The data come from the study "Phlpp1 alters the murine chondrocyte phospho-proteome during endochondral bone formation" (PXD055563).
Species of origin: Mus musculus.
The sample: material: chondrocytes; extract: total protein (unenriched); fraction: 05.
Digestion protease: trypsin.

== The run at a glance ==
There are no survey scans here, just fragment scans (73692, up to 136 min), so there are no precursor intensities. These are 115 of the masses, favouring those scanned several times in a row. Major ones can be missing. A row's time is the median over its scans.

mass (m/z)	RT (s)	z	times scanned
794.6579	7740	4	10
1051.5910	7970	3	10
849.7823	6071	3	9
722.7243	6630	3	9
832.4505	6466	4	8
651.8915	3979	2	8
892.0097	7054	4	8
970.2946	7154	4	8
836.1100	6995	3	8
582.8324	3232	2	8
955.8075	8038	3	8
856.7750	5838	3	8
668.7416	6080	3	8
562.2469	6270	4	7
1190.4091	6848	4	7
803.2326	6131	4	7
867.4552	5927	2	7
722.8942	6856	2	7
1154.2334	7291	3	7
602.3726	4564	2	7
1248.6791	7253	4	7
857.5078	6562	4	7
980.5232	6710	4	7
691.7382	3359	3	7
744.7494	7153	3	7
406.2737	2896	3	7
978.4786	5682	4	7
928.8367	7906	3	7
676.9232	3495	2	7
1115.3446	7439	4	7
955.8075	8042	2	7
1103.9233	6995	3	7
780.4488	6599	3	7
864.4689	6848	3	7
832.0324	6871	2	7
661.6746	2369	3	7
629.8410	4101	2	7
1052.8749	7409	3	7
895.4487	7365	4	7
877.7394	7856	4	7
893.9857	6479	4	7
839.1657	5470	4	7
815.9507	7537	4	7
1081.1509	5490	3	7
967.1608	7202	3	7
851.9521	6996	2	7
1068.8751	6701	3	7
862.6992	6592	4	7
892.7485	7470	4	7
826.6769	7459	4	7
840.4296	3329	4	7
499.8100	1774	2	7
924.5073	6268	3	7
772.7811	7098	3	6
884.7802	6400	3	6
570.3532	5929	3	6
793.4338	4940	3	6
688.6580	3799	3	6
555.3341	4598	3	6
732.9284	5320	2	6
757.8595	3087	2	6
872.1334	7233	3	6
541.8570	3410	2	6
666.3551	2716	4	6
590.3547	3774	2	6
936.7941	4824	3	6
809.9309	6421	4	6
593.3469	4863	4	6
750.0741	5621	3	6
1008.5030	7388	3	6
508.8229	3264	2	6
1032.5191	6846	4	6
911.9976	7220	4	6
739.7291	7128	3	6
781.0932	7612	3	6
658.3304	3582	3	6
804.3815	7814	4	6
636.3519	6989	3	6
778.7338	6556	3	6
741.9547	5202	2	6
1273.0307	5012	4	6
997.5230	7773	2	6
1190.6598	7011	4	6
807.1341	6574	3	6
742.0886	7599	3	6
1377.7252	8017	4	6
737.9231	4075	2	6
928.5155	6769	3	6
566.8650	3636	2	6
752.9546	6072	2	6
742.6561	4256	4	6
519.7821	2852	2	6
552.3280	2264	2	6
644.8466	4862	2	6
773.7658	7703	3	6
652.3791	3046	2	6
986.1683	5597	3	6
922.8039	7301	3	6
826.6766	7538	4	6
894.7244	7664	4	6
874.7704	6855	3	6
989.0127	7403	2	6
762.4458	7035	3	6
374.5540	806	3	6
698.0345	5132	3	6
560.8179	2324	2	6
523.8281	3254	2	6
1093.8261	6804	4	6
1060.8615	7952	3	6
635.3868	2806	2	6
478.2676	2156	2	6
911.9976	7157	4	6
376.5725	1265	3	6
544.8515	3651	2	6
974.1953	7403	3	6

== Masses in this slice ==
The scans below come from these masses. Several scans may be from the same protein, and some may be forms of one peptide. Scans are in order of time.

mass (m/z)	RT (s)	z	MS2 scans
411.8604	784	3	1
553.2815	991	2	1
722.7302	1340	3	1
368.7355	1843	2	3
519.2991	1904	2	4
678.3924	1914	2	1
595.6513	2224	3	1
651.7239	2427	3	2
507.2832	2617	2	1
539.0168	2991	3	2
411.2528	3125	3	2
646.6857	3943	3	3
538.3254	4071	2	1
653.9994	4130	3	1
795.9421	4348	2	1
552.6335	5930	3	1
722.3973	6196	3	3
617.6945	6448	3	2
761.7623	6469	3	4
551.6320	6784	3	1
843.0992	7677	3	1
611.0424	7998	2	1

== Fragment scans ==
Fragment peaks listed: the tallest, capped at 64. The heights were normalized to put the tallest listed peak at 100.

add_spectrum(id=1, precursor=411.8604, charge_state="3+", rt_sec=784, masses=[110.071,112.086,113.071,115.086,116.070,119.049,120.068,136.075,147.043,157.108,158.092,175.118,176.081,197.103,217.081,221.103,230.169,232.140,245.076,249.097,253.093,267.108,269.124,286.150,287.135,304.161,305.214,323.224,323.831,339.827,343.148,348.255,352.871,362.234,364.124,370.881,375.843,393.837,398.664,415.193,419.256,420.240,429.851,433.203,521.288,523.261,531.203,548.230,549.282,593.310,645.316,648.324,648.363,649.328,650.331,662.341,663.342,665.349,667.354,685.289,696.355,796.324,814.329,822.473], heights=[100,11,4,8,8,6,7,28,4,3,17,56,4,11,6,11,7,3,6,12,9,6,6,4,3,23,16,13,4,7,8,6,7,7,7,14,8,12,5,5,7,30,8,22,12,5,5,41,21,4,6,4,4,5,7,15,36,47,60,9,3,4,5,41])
Fragment ions: immonium H 110.071, immonium R-NH3 112.086, y_1-H2O+ 157.108, y_1-NH3+ 158.092, y_1+ 175.118, int N(deam)E-CO 217.081, int N(deam)E 245.076, int EH-H2O 249.097, int HN(deam) 253.093, int EH 267.108, y_2-H2O+ 286.150, y_2-NH3+ 287.135, y_2+ 304.161, cleaved tag 305.214, y_5++ 343.148, y_6-H2O++ 398.664, y_3-H2O+ 415.193, b_1+ 420.240, y_3+ 433.203, a_2+ 521.288, y_4-NH3+ 531.203, y_4+ 548.230, b_2+ 549.282, y_5+ 685.289, y_6-H2O+ 796.324, y_6+ 814.329
ID: (tmtpro)-DEHN(deam)EER
Estimated confidence: 0.99
From: DNA replication licensing factor MCM5 (Mcm5, P49718)

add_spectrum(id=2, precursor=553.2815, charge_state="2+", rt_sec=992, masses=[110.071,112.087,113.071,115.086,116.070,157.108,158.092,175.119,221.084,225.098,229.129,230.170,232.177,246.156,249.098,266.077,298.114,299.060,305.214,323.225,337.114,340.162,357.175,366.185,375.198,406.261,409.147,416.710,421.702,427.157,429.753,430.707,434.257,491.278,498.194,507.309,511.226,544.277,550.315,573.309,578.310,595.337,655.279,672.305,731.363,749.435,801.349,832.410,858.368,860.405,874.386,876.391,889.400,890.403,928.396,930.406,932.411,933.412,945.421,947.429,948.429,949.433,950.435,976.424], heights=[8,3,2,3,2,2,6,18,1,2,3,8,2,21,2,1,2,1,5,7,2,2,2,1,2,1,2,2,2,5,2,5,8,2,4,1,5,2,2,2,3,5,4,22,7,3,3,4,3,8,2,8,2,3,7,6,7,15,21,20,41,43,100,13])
Fragment ions: immonium H 110.071, immonium R-NH3 112.087, y_1-H2O+ 157.108, y_1-NH3+ 158.092, y_1+ 175.119, y_2-NH3+ 229.129, y_2+ 246.156, int GSH(ox) 298.114, cleaved tag 305.214, b_4++ 366.185, y_3+ 375.198, a_1+ 406.261, b_5-H2O++ 421.702, int GSH(ox)E 427.157, b_5++ 430.707, b_1+ 434.257, b_2+ 491.278, y_4-NH3+ 511.226, p-H2O++ 544.277, a_3+ 550.315, b_3+ 578.310, y_6-NH3+ 655.279, y_6+ 672.305, b_4+ 731.363, a_5+ 832.410, b_5+ 860.405
ID: (tmtpro)-EGSH(ox)EAR
Estimated confidence: 0.90
From: Phenylalanine--tRNA ligase alpha subunit (Farsa, Q8C0C7)

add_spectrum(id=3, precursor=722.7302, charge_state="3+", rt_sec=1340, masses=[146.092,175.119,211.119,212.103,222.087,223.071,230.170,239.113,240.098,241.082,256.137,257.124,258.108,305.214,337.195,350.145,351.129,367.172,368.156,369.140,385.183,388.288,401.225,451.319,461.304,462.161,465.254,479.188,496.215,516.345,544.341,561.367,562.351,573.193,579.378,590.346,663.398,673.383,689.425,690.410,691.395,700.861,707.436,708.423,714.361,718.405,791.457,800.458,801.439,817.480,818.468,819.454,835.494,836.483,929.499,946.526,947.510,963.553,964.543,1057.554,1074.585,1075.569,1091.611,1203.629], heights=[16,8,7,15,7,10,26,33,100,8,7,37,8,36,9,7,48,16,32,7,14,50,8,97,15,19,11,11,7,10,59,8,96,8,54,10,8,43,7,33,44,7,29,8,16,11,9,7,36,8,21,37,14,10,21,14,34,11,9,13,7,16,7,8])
Fragment ions: int EQ-H2O 240.098, int QQ 257.124, int EQ 258.108, cleaved tag 305.214, b_3-H2O++ 337.195, int QQQ 385.183, b_4-H2O++ 401.225, y_1+ 451.319, b_5-H2O++ 465.254, b_2-H2O+ 544.341, y_2-H2O+ 561.367, b_2+ 562.351, y_2+ 579.378, a_3+ 663.398, b_3-H2O+ 673.383, y_3-H2O+ 689.425, y_3-NH3+ 690.410, b_3+ 691.395, y_3+ 707.436, a_4+ 791.457, b_4-H2O+ 801.439, y_4-H2O+ 817.480, y_4-NH3+ 818.468, b_4+ 819.454, y_4+ 835.494, b_5-H2O+ 929.499, y_5-NH3+ 946.526, b_5+ 947.510, y_5+ 963.553, b_6-H2O+ 1057.554, y_6-NH3+ 1074.585, b_6+ 1075.569, y_6+ 1091.611, b_7+ 1203.629
ID: EK(tmtpro)EQQQQQQQQK(tmtpro)
Estimated confidence: 0.99
From: ATP-binding cassette sub-family F member 1 (Abcf1, Q6P542)

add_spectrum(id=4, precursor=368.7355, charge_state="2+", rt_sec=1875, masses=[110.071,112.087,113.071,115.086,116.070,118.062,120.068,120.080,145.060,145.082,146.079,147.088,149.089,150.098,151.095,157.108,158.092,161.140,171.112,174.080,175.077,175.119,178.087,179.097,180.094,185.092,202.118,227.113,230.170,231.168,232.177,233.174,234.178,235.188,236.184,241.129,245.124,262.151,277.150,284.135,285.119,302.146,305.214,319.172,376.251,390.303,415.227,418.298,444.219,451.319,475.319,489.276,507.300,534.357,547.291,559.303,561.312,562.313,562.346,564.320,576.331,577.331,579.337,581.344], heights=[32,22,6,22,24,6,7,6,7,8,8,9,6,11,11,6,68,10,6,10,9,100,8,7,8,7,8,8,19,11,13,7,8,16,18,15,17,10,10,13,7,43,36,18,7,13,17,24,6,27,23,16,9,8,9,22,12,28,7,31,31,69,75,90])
Fragment ions: no ion series assigned
ID: no peptide assigned

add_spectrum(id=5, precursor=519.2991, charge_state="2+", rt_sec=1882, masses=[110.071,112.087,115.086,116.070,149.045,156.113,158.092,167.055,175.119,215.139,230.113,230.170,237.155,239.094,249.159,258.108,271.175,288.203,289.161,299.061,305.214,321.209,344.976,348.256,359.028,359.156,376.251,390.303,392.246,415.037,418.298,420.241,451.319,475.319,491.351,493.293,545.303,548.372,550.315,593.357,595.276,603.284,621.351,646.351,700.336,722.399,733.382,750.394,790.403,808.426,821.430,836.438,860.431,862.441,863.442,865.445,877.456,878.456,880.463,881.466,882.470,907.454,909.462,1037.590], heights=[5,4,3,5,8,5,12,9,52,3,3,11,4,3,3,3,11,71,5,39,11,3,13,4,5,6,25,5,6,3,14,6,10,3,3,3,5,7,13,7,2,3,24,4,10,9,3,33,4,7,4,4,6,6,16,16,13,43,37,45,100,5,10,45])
Fragment ions: immonium R-NH3 112.087, y_1-NH3+ 158.092, y_1+ 175.119, int GTA 230.113, y_2-NH3+ 271.175, y_2+ 288.203, cleaved tag 305.214, int GTAE 359.156, b_1+ 392.246, b_3+ 550.315, a_4+ 593.357, b_4+ 621.351, y_6+ 646.351, a_5+ 722.399, b_5+ 750.394, p+ 1037.590
ID: (tmtpro)-SGTAELR
Estimated confidence: 0.45
Lower-ranked matches: (tmtpro)-SGTAEIR (0.45); (tmtpro)-STGAELR (0.10)
From: Protocadherin gamma C4 (Pcdhgc4, Q91XX0)

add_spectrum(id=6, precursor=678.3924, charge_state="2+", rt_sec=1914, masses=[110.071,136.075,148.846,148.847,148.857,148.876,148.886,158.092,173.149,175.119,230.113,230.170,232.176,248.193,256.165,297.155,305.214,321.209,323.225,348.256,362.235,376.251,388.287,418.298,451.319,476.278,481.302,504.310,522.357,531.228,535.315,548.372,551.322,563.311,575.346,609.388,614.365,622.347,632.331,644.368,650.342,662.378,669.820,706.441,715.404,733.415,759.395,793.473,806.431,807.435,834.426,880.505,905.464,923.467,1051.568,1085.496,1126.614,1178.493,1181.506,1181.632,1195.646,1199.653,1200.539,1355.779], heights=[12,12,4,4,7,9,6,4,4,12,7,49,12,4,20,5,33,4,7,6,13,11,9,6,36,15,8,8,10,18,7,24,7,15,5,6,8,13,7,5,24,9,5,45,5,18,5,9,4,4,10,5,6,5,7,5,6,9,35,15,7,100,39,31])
Fragment ions: cleaved tag 305.214, b_1+ 362.235, y_1+ 451.319, b_2+ 476.278, a_3+ 535.315, y_2+ 548.372, b_3+ 563.311, a_4+ 622.347, b_4-H2O+ 632.331, b_4+ 650.342, y_4+ 706.441, y_5+ 793.473, y_6+ 880.505, b_7+ 905.464, p+ 1355.779
ID: (tmtpro)-GNSSGTPK(tmtpro)
Estimated confidence: 0.99
From: Mitogen-activated protein kinase kinase kinase 11 (Map3k11, Q80XI6)

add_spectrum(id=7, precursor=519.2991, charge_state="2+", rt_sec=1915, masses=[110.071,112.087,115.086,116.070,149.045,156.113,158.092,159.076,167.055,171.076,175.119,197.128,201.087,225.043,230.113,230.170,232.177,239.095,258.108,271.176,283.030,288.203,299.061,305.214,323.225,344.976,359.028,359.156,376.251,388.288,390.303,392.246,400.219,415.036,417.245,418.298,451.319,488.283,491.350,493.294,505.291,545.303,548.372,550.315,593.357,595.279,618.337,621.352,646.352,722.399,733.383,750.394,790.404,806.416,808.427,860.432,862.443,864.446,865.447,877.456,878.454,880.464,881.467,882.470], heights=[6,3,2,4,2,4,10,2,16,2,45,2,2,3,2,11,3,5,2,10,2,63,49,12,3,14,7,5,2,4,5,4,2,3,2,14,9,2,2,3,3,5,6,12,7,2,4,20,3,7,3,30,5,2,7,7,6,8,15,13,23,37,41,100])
Fragment ions: immonium R-NH3 112.087, y_1-NH3+ 158.092, y_1+ 175.119, int GTA 230.113, y_2-NH3+ 271.176, y_2+ 288.203, cleaved tag 305.214, int GTAE 359.156, b_1+ 392.246, y_3-NH3+ 400.219, y_3+ 417.245, y_4+ 488.283, b_3+ 550.315, a_4+ 593.357, b_4+ 621.352, y_6+ 646.352, a_5+ 722.399, b_5+ 750.394
ID: (tmtpro)-SGTAELR
Estimated confidence: 0.45
Lower-ranked matches: (tmtpro)-SGTAEIR (0.45); (tmtpro)-STGAELR (0.05)
From: Protocadherin gamma C4 (Pcdhgc4, Q91XX0)

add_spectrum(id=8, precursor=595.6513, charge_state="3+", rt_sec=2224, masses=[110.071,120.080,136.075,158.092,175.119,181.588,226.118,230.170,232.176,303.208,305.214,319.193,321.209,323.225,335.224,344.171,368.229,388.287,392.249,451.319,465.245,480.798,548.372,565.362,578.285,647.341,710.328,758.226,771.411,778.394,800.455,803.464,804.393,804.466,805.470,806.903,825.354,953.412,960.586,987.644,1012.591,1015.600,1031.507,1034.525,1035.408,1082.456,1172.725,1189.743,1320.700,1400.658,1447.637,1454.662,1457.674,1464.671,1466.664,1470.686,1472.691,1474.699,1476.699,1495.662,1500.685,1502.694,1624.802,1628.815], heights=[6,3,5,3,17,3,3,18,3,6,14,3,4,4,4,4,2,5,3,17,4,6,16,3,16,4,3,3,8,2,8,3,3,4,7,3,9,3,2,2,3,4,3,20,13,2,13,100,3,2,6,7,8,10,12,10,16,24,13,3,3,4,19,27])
Fragment ions: cleaved tag 305.214, y_1+ 451.319, b_1+ 465.245, y_6++ 480.798, y_2+ 548.372, b_3+ 710.328, b_4+ 825.354, b_5+ 953.412, y_6+ 960.586, y_9+ 1320.700
ID: (tmtpro)-C(cam)NMDQAGRPK(tmtpro)
Estimated confidence: 0.90
From: DNA replication licensing factor MCM5 (Mcm5, P49718)

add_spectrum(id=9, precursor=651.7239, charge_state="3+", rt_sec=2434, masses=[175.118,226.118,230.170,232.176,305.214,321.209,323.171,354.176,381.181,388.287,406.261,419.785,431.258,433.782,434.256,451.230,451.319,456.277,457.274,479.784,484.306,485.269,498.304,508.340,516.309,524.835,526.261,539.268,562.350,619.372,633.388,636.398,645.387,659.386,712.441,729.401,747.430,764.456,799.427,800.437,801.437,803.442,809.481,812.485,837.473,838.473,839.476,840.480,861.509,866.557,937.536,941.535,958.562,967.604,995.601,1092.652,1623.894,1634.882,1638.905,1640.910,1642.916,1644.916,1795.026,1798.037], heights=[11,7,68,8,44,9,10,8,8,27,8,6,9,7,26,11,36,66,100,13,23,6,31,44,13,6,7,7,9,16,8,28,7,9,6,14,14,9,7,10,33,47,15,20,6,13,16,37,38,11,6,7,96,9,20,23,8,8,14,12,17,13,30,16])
Fragment ions: cleaved tag 305.214, int PPQ 323.171, int PQQ 354.176, a_1+ 406.261, y_5++ 431.258, b_2++ 433.782, b_1+ 434.256, int PPQQ 451.230, y_1+ 451.319, y_6++ 479.784, b_3++ 498.304, y_2+ 508.340, y_3-NH3+ 619.372, y_3+ 636.398, b_6++ 659.386, y_4-NH3+ 747.430, y_4+ 764.456, y_5+ 861.509, b_2+ 866.557, y_6-NH3+ 941.535, y_6+ 958.562, a_3+ 967.604, b_3+ 995.601, b_4+ 1092.652
ID: (tmtpro)-EK(tmtpro)EPPQQGK(tmtpro)
Estimated confidence: 0.99
From: ATP-binding cassette sub-family F member 1 (Abcf1, Q6P542)

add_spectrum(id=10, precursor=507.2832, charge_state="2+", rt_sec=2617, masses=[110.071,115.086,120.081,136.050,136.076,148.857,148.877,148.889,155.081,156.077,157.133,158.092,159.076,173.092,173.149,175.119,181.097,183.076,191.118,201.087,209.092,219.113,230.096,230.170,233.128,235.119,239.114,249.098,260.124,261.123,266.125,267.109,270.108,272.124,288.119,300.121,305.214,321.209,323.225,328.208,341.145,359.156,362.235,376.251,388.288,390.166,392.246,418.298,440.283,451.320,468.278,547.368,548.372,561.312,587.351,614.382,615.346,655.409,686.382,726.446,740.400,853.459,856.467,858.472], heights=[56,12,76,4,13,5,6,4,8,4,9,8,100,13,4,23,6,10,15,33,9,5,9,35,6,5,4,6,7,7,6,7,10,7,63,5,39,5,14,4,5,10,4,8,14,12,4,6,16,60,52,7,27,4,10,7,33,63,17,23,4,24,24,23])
Fragment ions: immonium F 120.081, b_2+ 159.076, a_3+ 260.124, b_3-H2O+ 270.108, int AEA 272.124, b_3+ 288.119, cleaved tag 305.214, b_4-H2O+ 341.145, b_4+ 359.156, y_1+ 451.320, y_3+ 655.409, y_4+ 726.446
ID: SAEAFGK(tmtpro)
Estimated confidence: 0.80
From: Transcription intermediary factor 1-beta (Trim28, Q62318), if the peptide is right

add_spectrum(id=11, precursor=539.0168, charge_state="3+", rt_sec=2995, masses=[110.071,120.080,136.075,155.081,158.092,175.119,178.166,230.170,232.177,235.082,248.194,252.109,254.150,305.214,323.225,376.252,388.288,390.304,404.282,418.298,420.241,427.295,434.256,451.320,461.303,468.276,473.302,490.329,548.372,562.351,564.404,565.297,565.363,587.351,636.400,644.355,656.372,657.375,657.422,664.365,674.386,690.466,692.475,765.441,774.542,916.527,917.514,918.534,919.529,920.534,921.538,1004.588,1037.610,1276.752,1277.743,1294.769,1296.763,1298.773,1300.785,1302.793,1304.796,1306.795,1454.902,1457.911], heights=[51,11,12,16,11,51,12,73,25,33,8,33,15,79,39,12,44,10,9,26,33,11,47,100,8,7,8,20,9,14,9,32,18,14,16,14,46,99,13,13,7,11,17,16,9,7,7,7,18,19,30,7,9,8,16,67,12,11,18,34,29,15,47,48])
Fragment ions: cleaved tag 305.214, b_1+ 434.256, y_1+ 451.320, b_3++ 490.329, y_3+ 565.363, y_4+ 636.400
ID: (tmtpro)-ELK(tmtpro)AGGK(tmtpro)
Estimated confidence: 0.35
From: ATP-binding cassette sub-family F member 1 (Abcf1, Q6P542), if the peptide is right

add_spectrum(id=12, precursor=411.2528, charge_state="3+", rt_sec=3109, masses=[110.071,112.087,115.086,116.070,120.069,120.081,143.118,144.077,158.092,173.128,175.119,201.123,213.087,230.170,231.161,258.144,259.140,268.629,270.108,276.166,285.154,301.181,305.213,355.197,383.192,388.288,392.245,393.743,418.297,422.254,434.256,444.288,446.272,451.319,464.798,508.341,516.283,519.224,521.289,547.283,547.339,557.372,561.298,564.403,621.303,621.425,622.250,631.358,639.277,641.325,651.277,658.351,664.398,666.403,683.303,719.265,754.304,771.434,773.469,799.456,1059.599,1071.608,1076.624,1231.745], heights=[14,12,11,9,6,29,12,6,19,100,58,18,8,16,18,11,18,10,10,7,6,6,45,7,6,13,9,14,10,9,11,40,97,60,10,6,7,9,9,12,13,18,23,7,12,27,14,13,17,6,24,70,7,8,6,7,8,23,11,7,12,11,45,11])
Fragment ions: immonium R-NH3 112.087, y_1-NH3+ 158.092, y_1+ 175.119, b_1++ 231.161, y_2-NH3+ 259.140, int PDG 270.108, y_2+ 276.166, cleaved tag 305.213, int LPDG 383.192, b_4++ 393.743, b_5++ 422.254, y_4+ 446.272, b_2-NH3+ 557.372, y_5+ 561.298, y_6-NH3+ 641.325, y_6+ 658.351, y_7+ 771.434, p+ 1231.745
ID: (tmtpro)-RLPDGLTR
Estimated confidence: 0.99
From: DNA replication licensing factor MCM5 (Mcm5, P49718)

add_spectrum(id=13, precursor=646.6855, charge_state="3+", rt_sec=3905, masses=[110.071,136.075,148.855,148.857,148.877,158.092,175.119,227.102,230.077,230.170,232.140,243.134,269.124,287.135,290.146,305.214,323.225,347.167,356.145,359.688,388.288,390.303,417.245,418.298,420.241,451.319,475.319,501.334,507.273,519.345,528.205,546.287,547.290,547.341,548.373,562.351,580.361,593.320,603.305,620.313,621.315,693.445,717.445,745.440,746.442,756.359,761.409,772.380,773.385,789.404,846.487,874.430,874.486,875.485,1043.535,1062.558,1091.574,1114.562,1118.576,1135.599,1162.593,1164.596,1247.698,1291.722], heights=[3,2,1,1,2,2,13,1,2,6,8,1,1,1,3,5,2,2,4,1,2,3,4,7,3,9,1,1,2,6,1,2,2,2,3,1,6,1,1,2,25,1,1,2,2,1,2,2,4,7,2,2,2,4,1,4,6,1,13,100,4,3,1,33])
Fragment ions: cleaved tag 305.214, b_1+ 420.241, y_1+ 451.319, b_2+ 507.273, y_2-H2O+ 562.351, y_2+ 580.361, a_3+ 593.320, b_3-H2O+ 603.305, b_3+ 621.315, y_3+ 693.445, a_5+ 761.409, b_5-NH3+ 772.380, b_5+ 789.404
ID: (tmtpro)-N(deam)SNPALNDNLEK(tmtpro)
Estimated confidence: 0.99
From: Chloride intracellular channel protein 1 (Clic1, Q9Z1Q5)

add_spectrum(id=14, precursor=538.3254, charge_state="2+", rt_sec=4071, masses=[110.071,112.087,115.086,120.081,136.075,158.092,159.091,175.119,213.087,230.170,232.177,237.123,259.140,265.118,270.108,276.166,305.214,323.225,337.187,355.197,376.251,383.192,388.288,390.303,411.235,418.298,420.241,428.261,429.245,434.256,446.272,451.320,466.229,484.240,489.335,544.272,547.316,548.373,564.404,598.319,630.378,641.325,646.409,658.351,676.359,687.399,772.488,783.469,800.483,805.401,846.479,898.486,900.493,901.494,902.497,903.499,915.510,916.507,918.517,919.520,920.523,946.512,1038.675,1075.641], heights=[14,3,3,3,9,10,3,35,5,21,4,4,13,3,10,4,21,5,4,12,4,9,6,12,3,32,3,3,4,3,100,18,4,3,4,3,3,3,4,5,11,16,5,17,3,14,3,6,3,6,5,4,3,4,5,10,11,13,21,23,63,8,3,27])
Relative to scan 12, the neutral mass is about 156.10 Da lighter. Recurring here: that scan's y_1+, y_2+, y_4+ and y_6+.
Fragment ions: immonium R-NH3 112.087, y_1-NH3+ 158.092, y_1+ 175.119, y_2-NH3+ 259.140, int PDG 270.108, y_2+ 276.166, cleaved tag 305.214, int PDGL 383.192, a_1+ 390.303, b_1+ 418.298, y_4-H2O+ 428.261, y_4-NH3+ 429.245, y_4+ 446.272, int PDGLT 484.240, y_5-NH3+ 544.272, b_3+ 630.378, y_6-NH3+ 641.325, y_6+ 658.351, b_4+ 687.399, a_5+ 772.488, b_5+ 800.483, p+ 1075.641
ID: (tmtpro)-LPDGLTR
Estimated confidence: 0.75
Lower-ranked matches: (tmtpro)-LPDGITR (0.20)
From: DNA replication licensing factor MCM5 (Mcm5, P49718)

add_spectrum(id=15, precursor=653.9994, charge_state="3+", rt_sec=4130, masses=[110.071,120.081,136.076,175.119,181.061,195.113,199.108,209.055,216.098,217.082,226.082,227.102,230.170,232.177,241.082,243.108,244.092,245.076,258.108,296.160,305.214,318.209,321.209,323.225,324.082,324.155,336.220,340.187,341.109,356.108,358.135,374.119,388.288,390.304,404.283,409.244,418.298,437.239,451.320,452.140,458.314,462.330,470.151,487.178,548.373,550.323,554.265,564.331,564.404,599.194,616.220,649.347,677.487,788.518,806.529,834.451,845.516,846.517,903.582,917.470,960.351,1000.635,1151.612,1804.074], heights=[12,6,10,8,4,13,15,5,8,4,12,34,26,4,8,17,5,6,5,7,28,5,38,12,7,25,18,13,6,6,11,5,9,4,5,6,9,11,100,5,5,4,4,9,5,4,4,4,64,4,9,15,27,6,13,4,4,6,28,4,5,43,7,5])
Fragment ions: int PP 195.113, int EP-CO 199.108, int SQ 216.098, int ES 217.082, b_2-NH3+ 226.082, int EP 227.102, b_2+ 243.108, int QD 244.092, int DE 245.076, int QE 258.108, cleaved tag 305.214, int EPP 324.155, int PEL 340.187, b_3-NH3+ 341.109, int DEE-H2O 356.108, b_3+ 358.135, int DEE 374.119, int PPEL 437.239, y_1+ 451.320, b_4-NH3+ 470.151, b_4+ 487.178, int PPELL 550.323, y_2+ 564.404, b_5-NH3+ 599.194, b_5+ 616.220, y_3+ 677.487, y_4-H2O+ 788.518, y_4+ 806.529, y_5+ 903.582, b_8+ 960.351, y_6+ 1000.635
ID: NQDEESQEPPELLK(tmtpro)
Estimated confidence: 0.99
From: ATP-binding cassette sub-family F member 1 (Abcf1, Q6P542)

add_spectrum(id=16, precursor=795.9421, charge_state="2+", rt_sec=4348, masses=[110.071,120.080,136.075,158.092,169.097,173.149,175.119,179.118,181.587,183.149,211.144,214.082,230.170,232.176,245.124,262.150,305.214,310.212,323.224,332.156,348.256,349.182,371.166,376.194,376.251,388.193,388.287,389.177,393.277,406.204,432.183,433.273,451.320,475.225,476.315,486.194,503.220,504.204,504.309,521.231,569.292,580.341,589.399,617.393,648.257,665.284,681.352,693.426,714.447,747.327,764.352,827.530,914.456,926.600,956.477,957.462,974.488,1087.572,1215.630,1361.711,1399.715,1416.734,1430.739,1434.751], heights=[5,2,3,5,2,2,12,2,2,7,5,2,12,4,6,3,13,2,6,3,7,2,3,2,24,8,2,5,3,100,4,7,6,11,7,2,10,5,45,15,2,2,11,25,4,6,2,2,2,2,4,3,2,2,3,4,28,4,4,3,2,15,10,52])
Fragment ions: y_1-NH3+ 158.092, y_1+ 175.119, int IP-CO 183.149, int IP 211.144, y_2-NH3+ 245.124, y_2+ 262.150, cleaved tag 305.214, int PIV 310.212, y_3-NH3+ 332.156, a_1+ 348.256, y_3+ 349.182, b_1+ 376.251, y_4-H2O+ 388.193, y_4-NH3+ 389.177, y_4+ 406.204, a_2+ 476.315, y_5-H2O+ 503.220, y_5-NH3+ 504.204, b_2+ 504.309, y_5+ 521.231, int PIVGSN(deam) 569.292, a_3+ 589.399, b_3+ 617.393, y_7-NH3+ 648.257, y_7+ 665.284, b_4+ 714.447, y_8-NH3+ 747.327, y_8+ 764.352, b_5+ 827.530, b_6+ 926.600, y_10-H2O+ 956.477, y_10-NH3+ 957.462, y_10+ 974.488, y_11+ 1087.572, y_12+ 1215.630
ID: (tmtpro)-AQIPIVGSN(deam)GSSR
Estimated confidence: 0.99
From: Sodium- and chloride-dependent glycine transporter 1 (Slc6a9, P28571)

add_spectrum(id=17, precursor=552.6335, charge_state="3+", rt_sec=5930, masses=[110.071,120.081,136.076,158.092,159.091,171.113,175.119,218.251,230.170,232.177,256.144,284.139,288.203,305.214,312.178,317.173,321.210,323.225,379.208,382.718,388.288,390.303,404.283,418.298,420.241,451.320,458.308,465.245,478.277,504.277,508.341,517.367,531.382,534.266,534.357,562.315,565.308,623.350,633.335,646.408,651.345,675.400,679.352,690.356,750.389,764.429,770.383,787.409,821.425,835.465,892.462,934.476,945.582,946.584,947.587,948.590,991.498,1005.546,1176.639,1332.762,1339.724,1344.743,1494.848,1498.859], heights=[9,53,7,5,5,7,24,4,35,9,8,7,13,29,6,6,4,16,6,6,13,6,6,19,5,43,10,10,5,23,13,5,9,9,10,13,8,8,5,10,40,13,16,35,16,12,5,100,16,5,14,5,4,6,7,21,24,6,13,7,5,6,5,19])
Fragment ions: immonium F 120.081, y_1-NH3+ 158.092, y_1+ 175.119, cleaved tag 305.214, y_3+ 379.208, b_1+ 465.245, y_4+ 478.277, b_2-H2O+ 534.266, y_5+ 565.308, a_3+ 623.350, b_3-H2O+ 633.335, b_3+ 651.345, y_6+ 679.352, y_7+ 750.389, b_4+ 764.429, y_8+ 821.425, b_5+ 835.465, y_9+ 892.462, y_10+ 1005.546
ID: (tmtpro)-C(cam)SVLAAANSVFGR
Estimated confidence: 0.99
From: DNA replication licensing factor MCM5 (Mcm5, P49718)

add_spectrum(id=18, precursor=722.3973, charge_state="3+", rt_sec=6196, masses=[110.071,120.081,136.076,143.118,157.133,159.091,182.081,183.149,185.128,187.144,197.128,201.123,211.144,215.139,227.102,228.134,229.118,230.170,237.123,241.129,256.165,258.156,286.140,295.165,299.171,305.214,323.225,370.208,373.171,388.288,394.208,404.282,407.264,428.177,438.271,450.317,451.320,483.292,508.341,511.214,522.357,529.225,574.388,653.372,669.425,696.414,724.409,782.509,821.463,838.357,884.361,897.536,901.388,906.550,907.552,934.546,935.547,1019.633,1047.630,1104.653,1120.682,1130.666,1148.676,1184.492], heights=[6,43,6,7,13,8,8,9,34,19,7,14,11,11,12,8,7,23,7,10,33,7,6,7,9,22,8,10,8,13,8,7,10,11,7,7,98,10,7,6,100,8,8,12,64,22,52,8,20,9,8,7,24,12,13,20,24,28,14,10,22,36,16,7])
Fragment ions: immonium F 120.081, a_2+ 157.133, b_2+ 185.128, b_3+ 256.165, int GLD 286.140, int ALN 299.171, cleaved tag 305.214, int AALN 370.208, int SGLD 373.171, int NPES 428.177, y_1+ 451.320, b_5+ 483.292, y_2+ 522.357, int PESNT 529.225, y_3+ 669.425, y_4+ 782.509, y_5+ 897.536
ID: LAALNPESNTSGLDIFAK(tmtpro)
Estimated confidence: 0.90
From: Chloride intracellular channel protein 1 (Clic1, Q9Z1Q5)

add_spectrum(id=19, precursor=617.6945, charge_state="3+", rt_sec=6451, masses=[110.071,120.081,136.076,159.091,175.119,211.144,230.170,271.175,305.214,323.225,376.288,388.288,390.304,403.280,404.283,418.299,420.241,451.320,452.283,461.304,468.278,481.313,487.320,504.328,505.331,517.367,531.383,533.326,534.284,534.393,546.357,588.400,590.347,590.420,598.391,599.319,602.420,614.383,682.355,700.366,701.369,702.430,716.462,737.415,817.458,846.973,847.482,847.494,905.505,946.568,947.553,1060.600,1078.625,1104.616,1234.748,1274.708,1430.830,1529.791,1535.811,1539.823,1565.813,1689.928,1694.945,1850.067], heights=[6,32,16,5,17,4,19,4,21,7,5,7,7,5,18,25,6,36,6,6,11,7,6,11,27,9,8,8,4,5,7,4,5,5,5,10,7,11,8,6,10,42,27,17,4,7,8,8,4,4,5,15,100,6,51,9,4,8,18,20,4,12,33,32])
Fragment ions: immonium Y 136.076, cleaved tag 305.214, a_1+ 390.304, b_1+ 418.299, y_1+ 451.320, b_2+ 531.383, b_3+ 602.420, y_2+ 614.383, b_4+ 716.462, y_4+ 905.505, b_6+ 946.568
ID: (tmtpro)-LLANMVYQYK(tmtpro)
Estimated confidence: 0.99
From: Proteasome subunit beta type-5 (Psmb5, O55234)
Likely interfering peptide: (tmtpro)-LDGFPLLR/2 at m/z 617.88, with y_1+ 175.119, b_2+ 533.326, b_3+ 590.347, y_6+ 702.430, b_4+ 737.415, y_7+ 817.458, b_6+ 947.553

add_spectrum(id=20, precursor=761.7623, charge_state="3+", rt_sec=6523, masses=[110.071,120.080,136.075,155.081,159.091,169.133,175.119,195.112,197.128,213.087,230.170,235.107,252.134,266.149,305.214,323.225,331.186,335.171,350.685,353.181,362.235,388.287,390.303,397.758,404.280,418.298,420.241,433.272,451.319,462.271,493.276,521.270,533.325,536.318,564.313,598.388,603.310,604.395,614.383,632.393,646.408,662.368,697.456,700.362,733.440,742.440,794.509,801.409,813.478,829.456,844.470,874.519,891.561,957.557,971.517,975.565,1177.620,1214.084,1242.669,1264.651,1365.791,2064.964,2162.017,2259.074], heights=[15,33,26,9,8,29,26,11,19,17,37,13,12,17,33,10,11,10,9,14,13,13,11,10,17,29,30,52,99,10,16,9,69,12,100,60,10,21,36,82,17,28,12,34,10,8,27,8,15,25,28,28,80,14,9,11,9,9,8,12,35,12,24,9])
Fragment ions: immonium F 120.080, cleaved tag 305.214, a_1+ 390.303, y_4++ 397.758, b_1+ 418.298, y_1+ 451.319, b_2+ 533.325, y_2+ 598.388, b_3+ 646.408, y_3+ 697.456, y_4+ 794.509, b_5+ 874.519, y_5+ 891.561, b_6-H2O+ 957.557, b_6+ 975.565, b_8+ 1177.620, b_9+ 1264.651
ID: (tmtpro)-LDLDLTSDSQPPVFK(tmtpro)
Estimated confidence: 0.99
From: Transcription intermediary factor 1-beta (Trim28, Q62318)

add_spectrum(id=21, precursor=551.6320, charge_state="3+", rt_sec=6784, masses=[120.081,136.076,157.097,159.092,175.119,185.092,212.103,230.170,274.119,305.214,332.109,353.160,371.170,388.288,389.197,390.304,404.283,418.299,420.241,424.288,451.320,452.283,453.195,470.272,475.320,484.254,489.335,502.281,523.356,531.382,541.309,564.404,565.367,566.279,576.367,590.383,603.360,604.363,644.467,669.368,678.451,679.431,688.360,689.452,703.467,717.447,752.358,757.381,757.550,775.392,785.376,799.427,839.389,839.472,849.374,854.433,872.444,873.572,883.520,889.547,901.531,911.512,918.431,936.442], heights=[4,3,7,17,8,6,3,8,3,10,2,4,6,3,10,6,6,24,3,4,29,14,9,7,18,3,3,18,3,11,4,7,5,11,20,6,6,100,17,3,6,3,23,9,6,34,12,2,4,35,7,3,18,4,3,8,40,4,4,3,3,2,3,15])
Fragment ions: int PS-CO 157.097, immonium W 159.092, y_1+ 175.119, int PS 185.092, int SW 274.119, cleaved tag 305.214, int PSW-H2O 353.160, int PSW 371.170, y_3-CH4SO+ 389.197, a_1+ 390.304, b_1+ 418.299, y_3+ 453.195, b_2+ 475.320, int LPSW 484.254, y_4-CH4SO+ 502.281, y_4+ 566.279, a_3+ 576.367, b_3+ 604.363, y_5-CH4SO+ 688.360, a_4+ 689.452, b_4+ 717.447, y_5+ 752.358, y_6-CH4SO+ 775.392, y_6+ 839.389, y_7-CH4SO+ 872.444, b_6-H2O+ 883.520, b_6+ 901.531, y_7-H2O+ 918.431, y_7+ 936.442
ID: (tmtpro)-LGELPSWIM(ox)MR
Estimated confidence: 0.50
Lower-ranked matches: (tmtpro)-LGELPSWIMM(ox)R (0.50)
From: ATP synthase F(0) complex subunit f, mitochondrial (Atp5mf, P56135)
Likely interfering peptide: (tmtpro)-LATLLGLQAPPTR/3 at m/z 552.34, with y_4+ 470.272, b_2+ 489.335, y_5+ 541.309, b_3+ 590.383, y_6+ 669.368, b_4+ 703.467, y_8+ 839.472, b_6+ 873.572

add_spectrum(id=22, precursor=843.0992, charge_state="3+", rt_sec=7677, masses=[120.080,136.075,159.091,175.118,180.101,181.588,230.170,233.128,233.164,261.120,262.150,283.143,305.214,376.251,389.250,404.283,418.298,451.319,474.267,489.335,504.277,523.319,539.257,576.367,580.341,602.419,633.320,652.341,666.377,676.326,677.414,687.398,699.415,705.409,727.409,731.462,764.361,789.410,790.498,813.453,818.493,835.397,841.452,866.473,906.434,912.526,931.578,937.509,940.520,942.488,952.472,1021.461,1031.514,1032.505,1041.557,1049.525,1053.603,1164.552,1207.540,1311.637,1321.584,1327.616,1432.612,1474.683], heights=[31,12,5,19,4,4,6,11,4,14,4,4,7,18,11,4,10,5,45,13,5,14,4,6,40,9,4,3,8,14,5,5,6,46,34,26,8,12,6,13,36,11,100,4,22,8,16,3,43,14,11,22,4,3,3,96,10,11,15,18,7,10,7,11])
Fragment ions: immonium F 120.080, immonium Y 136.075, y_1+ 175.118, cleaved tag 305.214, b_1+ 376.251, y_4+ 474.267, b_2+ 523.319, b_3+ 580.341, y_6+ 676.326, a_4+ 699.415, b_4+ 727.409, y_7+ 789.410, a_5+ 813.453, b_5+ 841.452, a_6+ 912.526, b_6+ 940.520, y_8+ 952.472, y_9-H2O+ 1031.514, y_9-NH3+ 1032.505, y_9+ 1049.525, b_7+ 1053.603, y_10+ 1164.552, y_11+ 1327.616, y_12+ 1474.683
ID: (tmtpro)-AFGFNVLFYDPYLSDGIER
Estimated confidence: 0.99
From: C-terminal-binding protein 1 (Ctbp1, O88712)

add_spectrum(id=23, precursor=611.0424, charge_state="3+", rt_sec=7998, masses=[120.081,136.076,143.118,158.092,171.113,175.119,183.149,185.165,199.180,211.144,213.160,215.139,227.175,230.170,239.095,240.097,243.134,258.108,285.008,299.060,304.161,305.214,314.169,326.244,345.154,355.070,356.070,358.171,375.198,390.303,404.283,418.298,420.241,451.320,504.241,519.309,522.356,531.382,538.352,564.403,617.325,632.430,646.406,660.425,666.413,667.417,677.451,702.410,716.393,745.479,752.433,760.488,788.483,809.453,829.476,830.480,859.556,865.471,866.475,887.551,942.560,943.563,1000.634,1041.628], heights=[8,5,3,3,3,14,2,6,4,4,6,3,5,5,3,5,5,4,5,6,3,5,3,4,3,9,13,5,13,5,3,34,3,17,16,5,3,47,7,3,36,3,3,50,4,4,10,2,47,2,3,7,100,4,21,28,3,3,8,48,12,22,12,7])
Fragment ions: y_1-NH3+ 158.092, y_1+ 175.119, int VL-CO 185.165, int LL-CO 199.180, int VL 213.160, int LE-CO 215.139, int LL 227.175, int EQ-H2O 240.097, int LE 243.134, int EQ 258.108, y_2+ 304.161, cleaved tag 305.214, int LEA 314.169, int VLL 326.244, y_3-NH3+ 358.171, y_3+ 375.198, a_1+ 390.303, b_1+ 418.298, y_4+ 504.241, b_2+ 531.382, y_5+ 617.325, a_3+ 632.430, b_3+ 660.425, y_6+ 716.393, a_4+ 760.488, b_4+ 788.483, y_7+ 829.476, y_7+ iso1 830.480, a_5+ 859.556, b_5+ 887.551, y_8+ 942.560, y_8+ iso1 943.563, b_6+ 1000.634, y_9+ 1041.628
ID: (tmtpro)-LLEQVLLVLEAER picked at isotope +2
Estimated confidence: 0.99
From: Nucleolar protein 9 (Nop9, Q8BMC4)

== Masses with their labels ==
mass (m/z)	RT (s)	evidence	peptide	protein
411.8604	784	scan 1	(tmtpro)-DEHN(deam)EER	Mcm5
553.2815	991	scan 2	(tmtpro)-EGSH(ox)EAR	Farsa
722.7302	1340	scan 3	EK(tmtpro)EQQQQQQQQK(tmtpro)	Abcf1
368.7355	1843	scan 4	unassigned	-
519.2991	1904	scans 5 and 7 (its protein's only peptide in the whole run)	(tmtpro)-SGTAELR (I or L uncertain)	Pcdhgc4 (rests on one peptide)
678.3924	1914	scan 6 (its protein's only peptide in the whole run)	(tmtpro)-GNSSGTPK(tmtpro)	Map3k11 (rests on one peptide)
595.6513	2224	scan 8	(tmtpro)-C(cam)NMDQAGRPK(tmtpro)	Mcm5
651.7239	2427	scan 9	(tmtpro)-EK(tmtpro)EPPQQGK(tmtpro)	Abcf1
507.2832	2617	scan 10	SAEAFGK(tmtpro) (uncertain)	Trim28, if the peptide is right
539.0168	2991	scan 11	(tmtpro)-ELK(tmtpro)AGGK(tmtpro) (only a guess)	Abcf1, if the peptide is right
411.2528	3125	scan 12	(tmtpro)-RLPDGLTR	Mcm5
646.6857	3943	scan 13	(tmtpro)-N(deam)SNPALNDNLEK(tmtpro)	Clic1
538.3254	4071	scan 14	(tmtpro)-LPDGLTR (I or L uncertain)	Mcm5
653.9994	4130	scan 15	NQDEESQEPPELLK(tmtpro)	Abcf1
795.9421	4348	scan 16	(tmtpro)-AQIPIVGSN(deam)GSSR	Slc6a9
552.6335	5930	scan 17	(tmtpro)-C(cam)SVLAAANSVFGR	Mcm5
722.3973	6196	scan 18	LAALNPESNTSGLDIFAK(tmtpro)	Clic1
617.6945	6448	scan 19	(tmtpro)-LLANMVYQYK(tmtpro)	Psmb5
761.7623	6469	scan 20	(tmtpro)-LDLDLTSDSQPPVFK(tmtpro)	Trim28
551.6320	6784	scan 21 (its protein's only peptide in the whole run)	(tmtpro)-LGELPSWIM(ox)MR (site uncertain)	Atp5mf (rests on one peptide)
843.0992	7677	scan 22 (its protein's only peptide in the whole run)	(tmtpro)-AFGFNVLFYDPYLSDGIER	Ctbp1 (rests on one peptide)
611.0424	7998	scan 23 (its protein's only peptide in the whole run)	(tmtpro)-LLEQVLLVLEAER picked at isotope +2	Nop9 (rests on one peptide)

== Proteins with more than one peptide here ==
- Scans 1, 8, 12, 14 and 17: 5 peptides of DNA replication licensing factor MCM5 (Mcm5, P49718). These scans cover residues 197-206, 364-371, 482-494 and 522-528 of its 734 residues.
- Scans 3, 9 and 15: 3 peptides of ATP-binding cassette sub-family F member 1 (Abcf1, Q6P542). These scans cover residues 61-72, 206-214 and 582-595 of its 837 residues. Scan 11 may belong here too.
- Scans 13 and 18: 2 peptides of Chloride intracellular channel protein 1 (Clic1, Q9Z1Q5). These scans cover residues 96-113 and 120-131 of its 241 residues.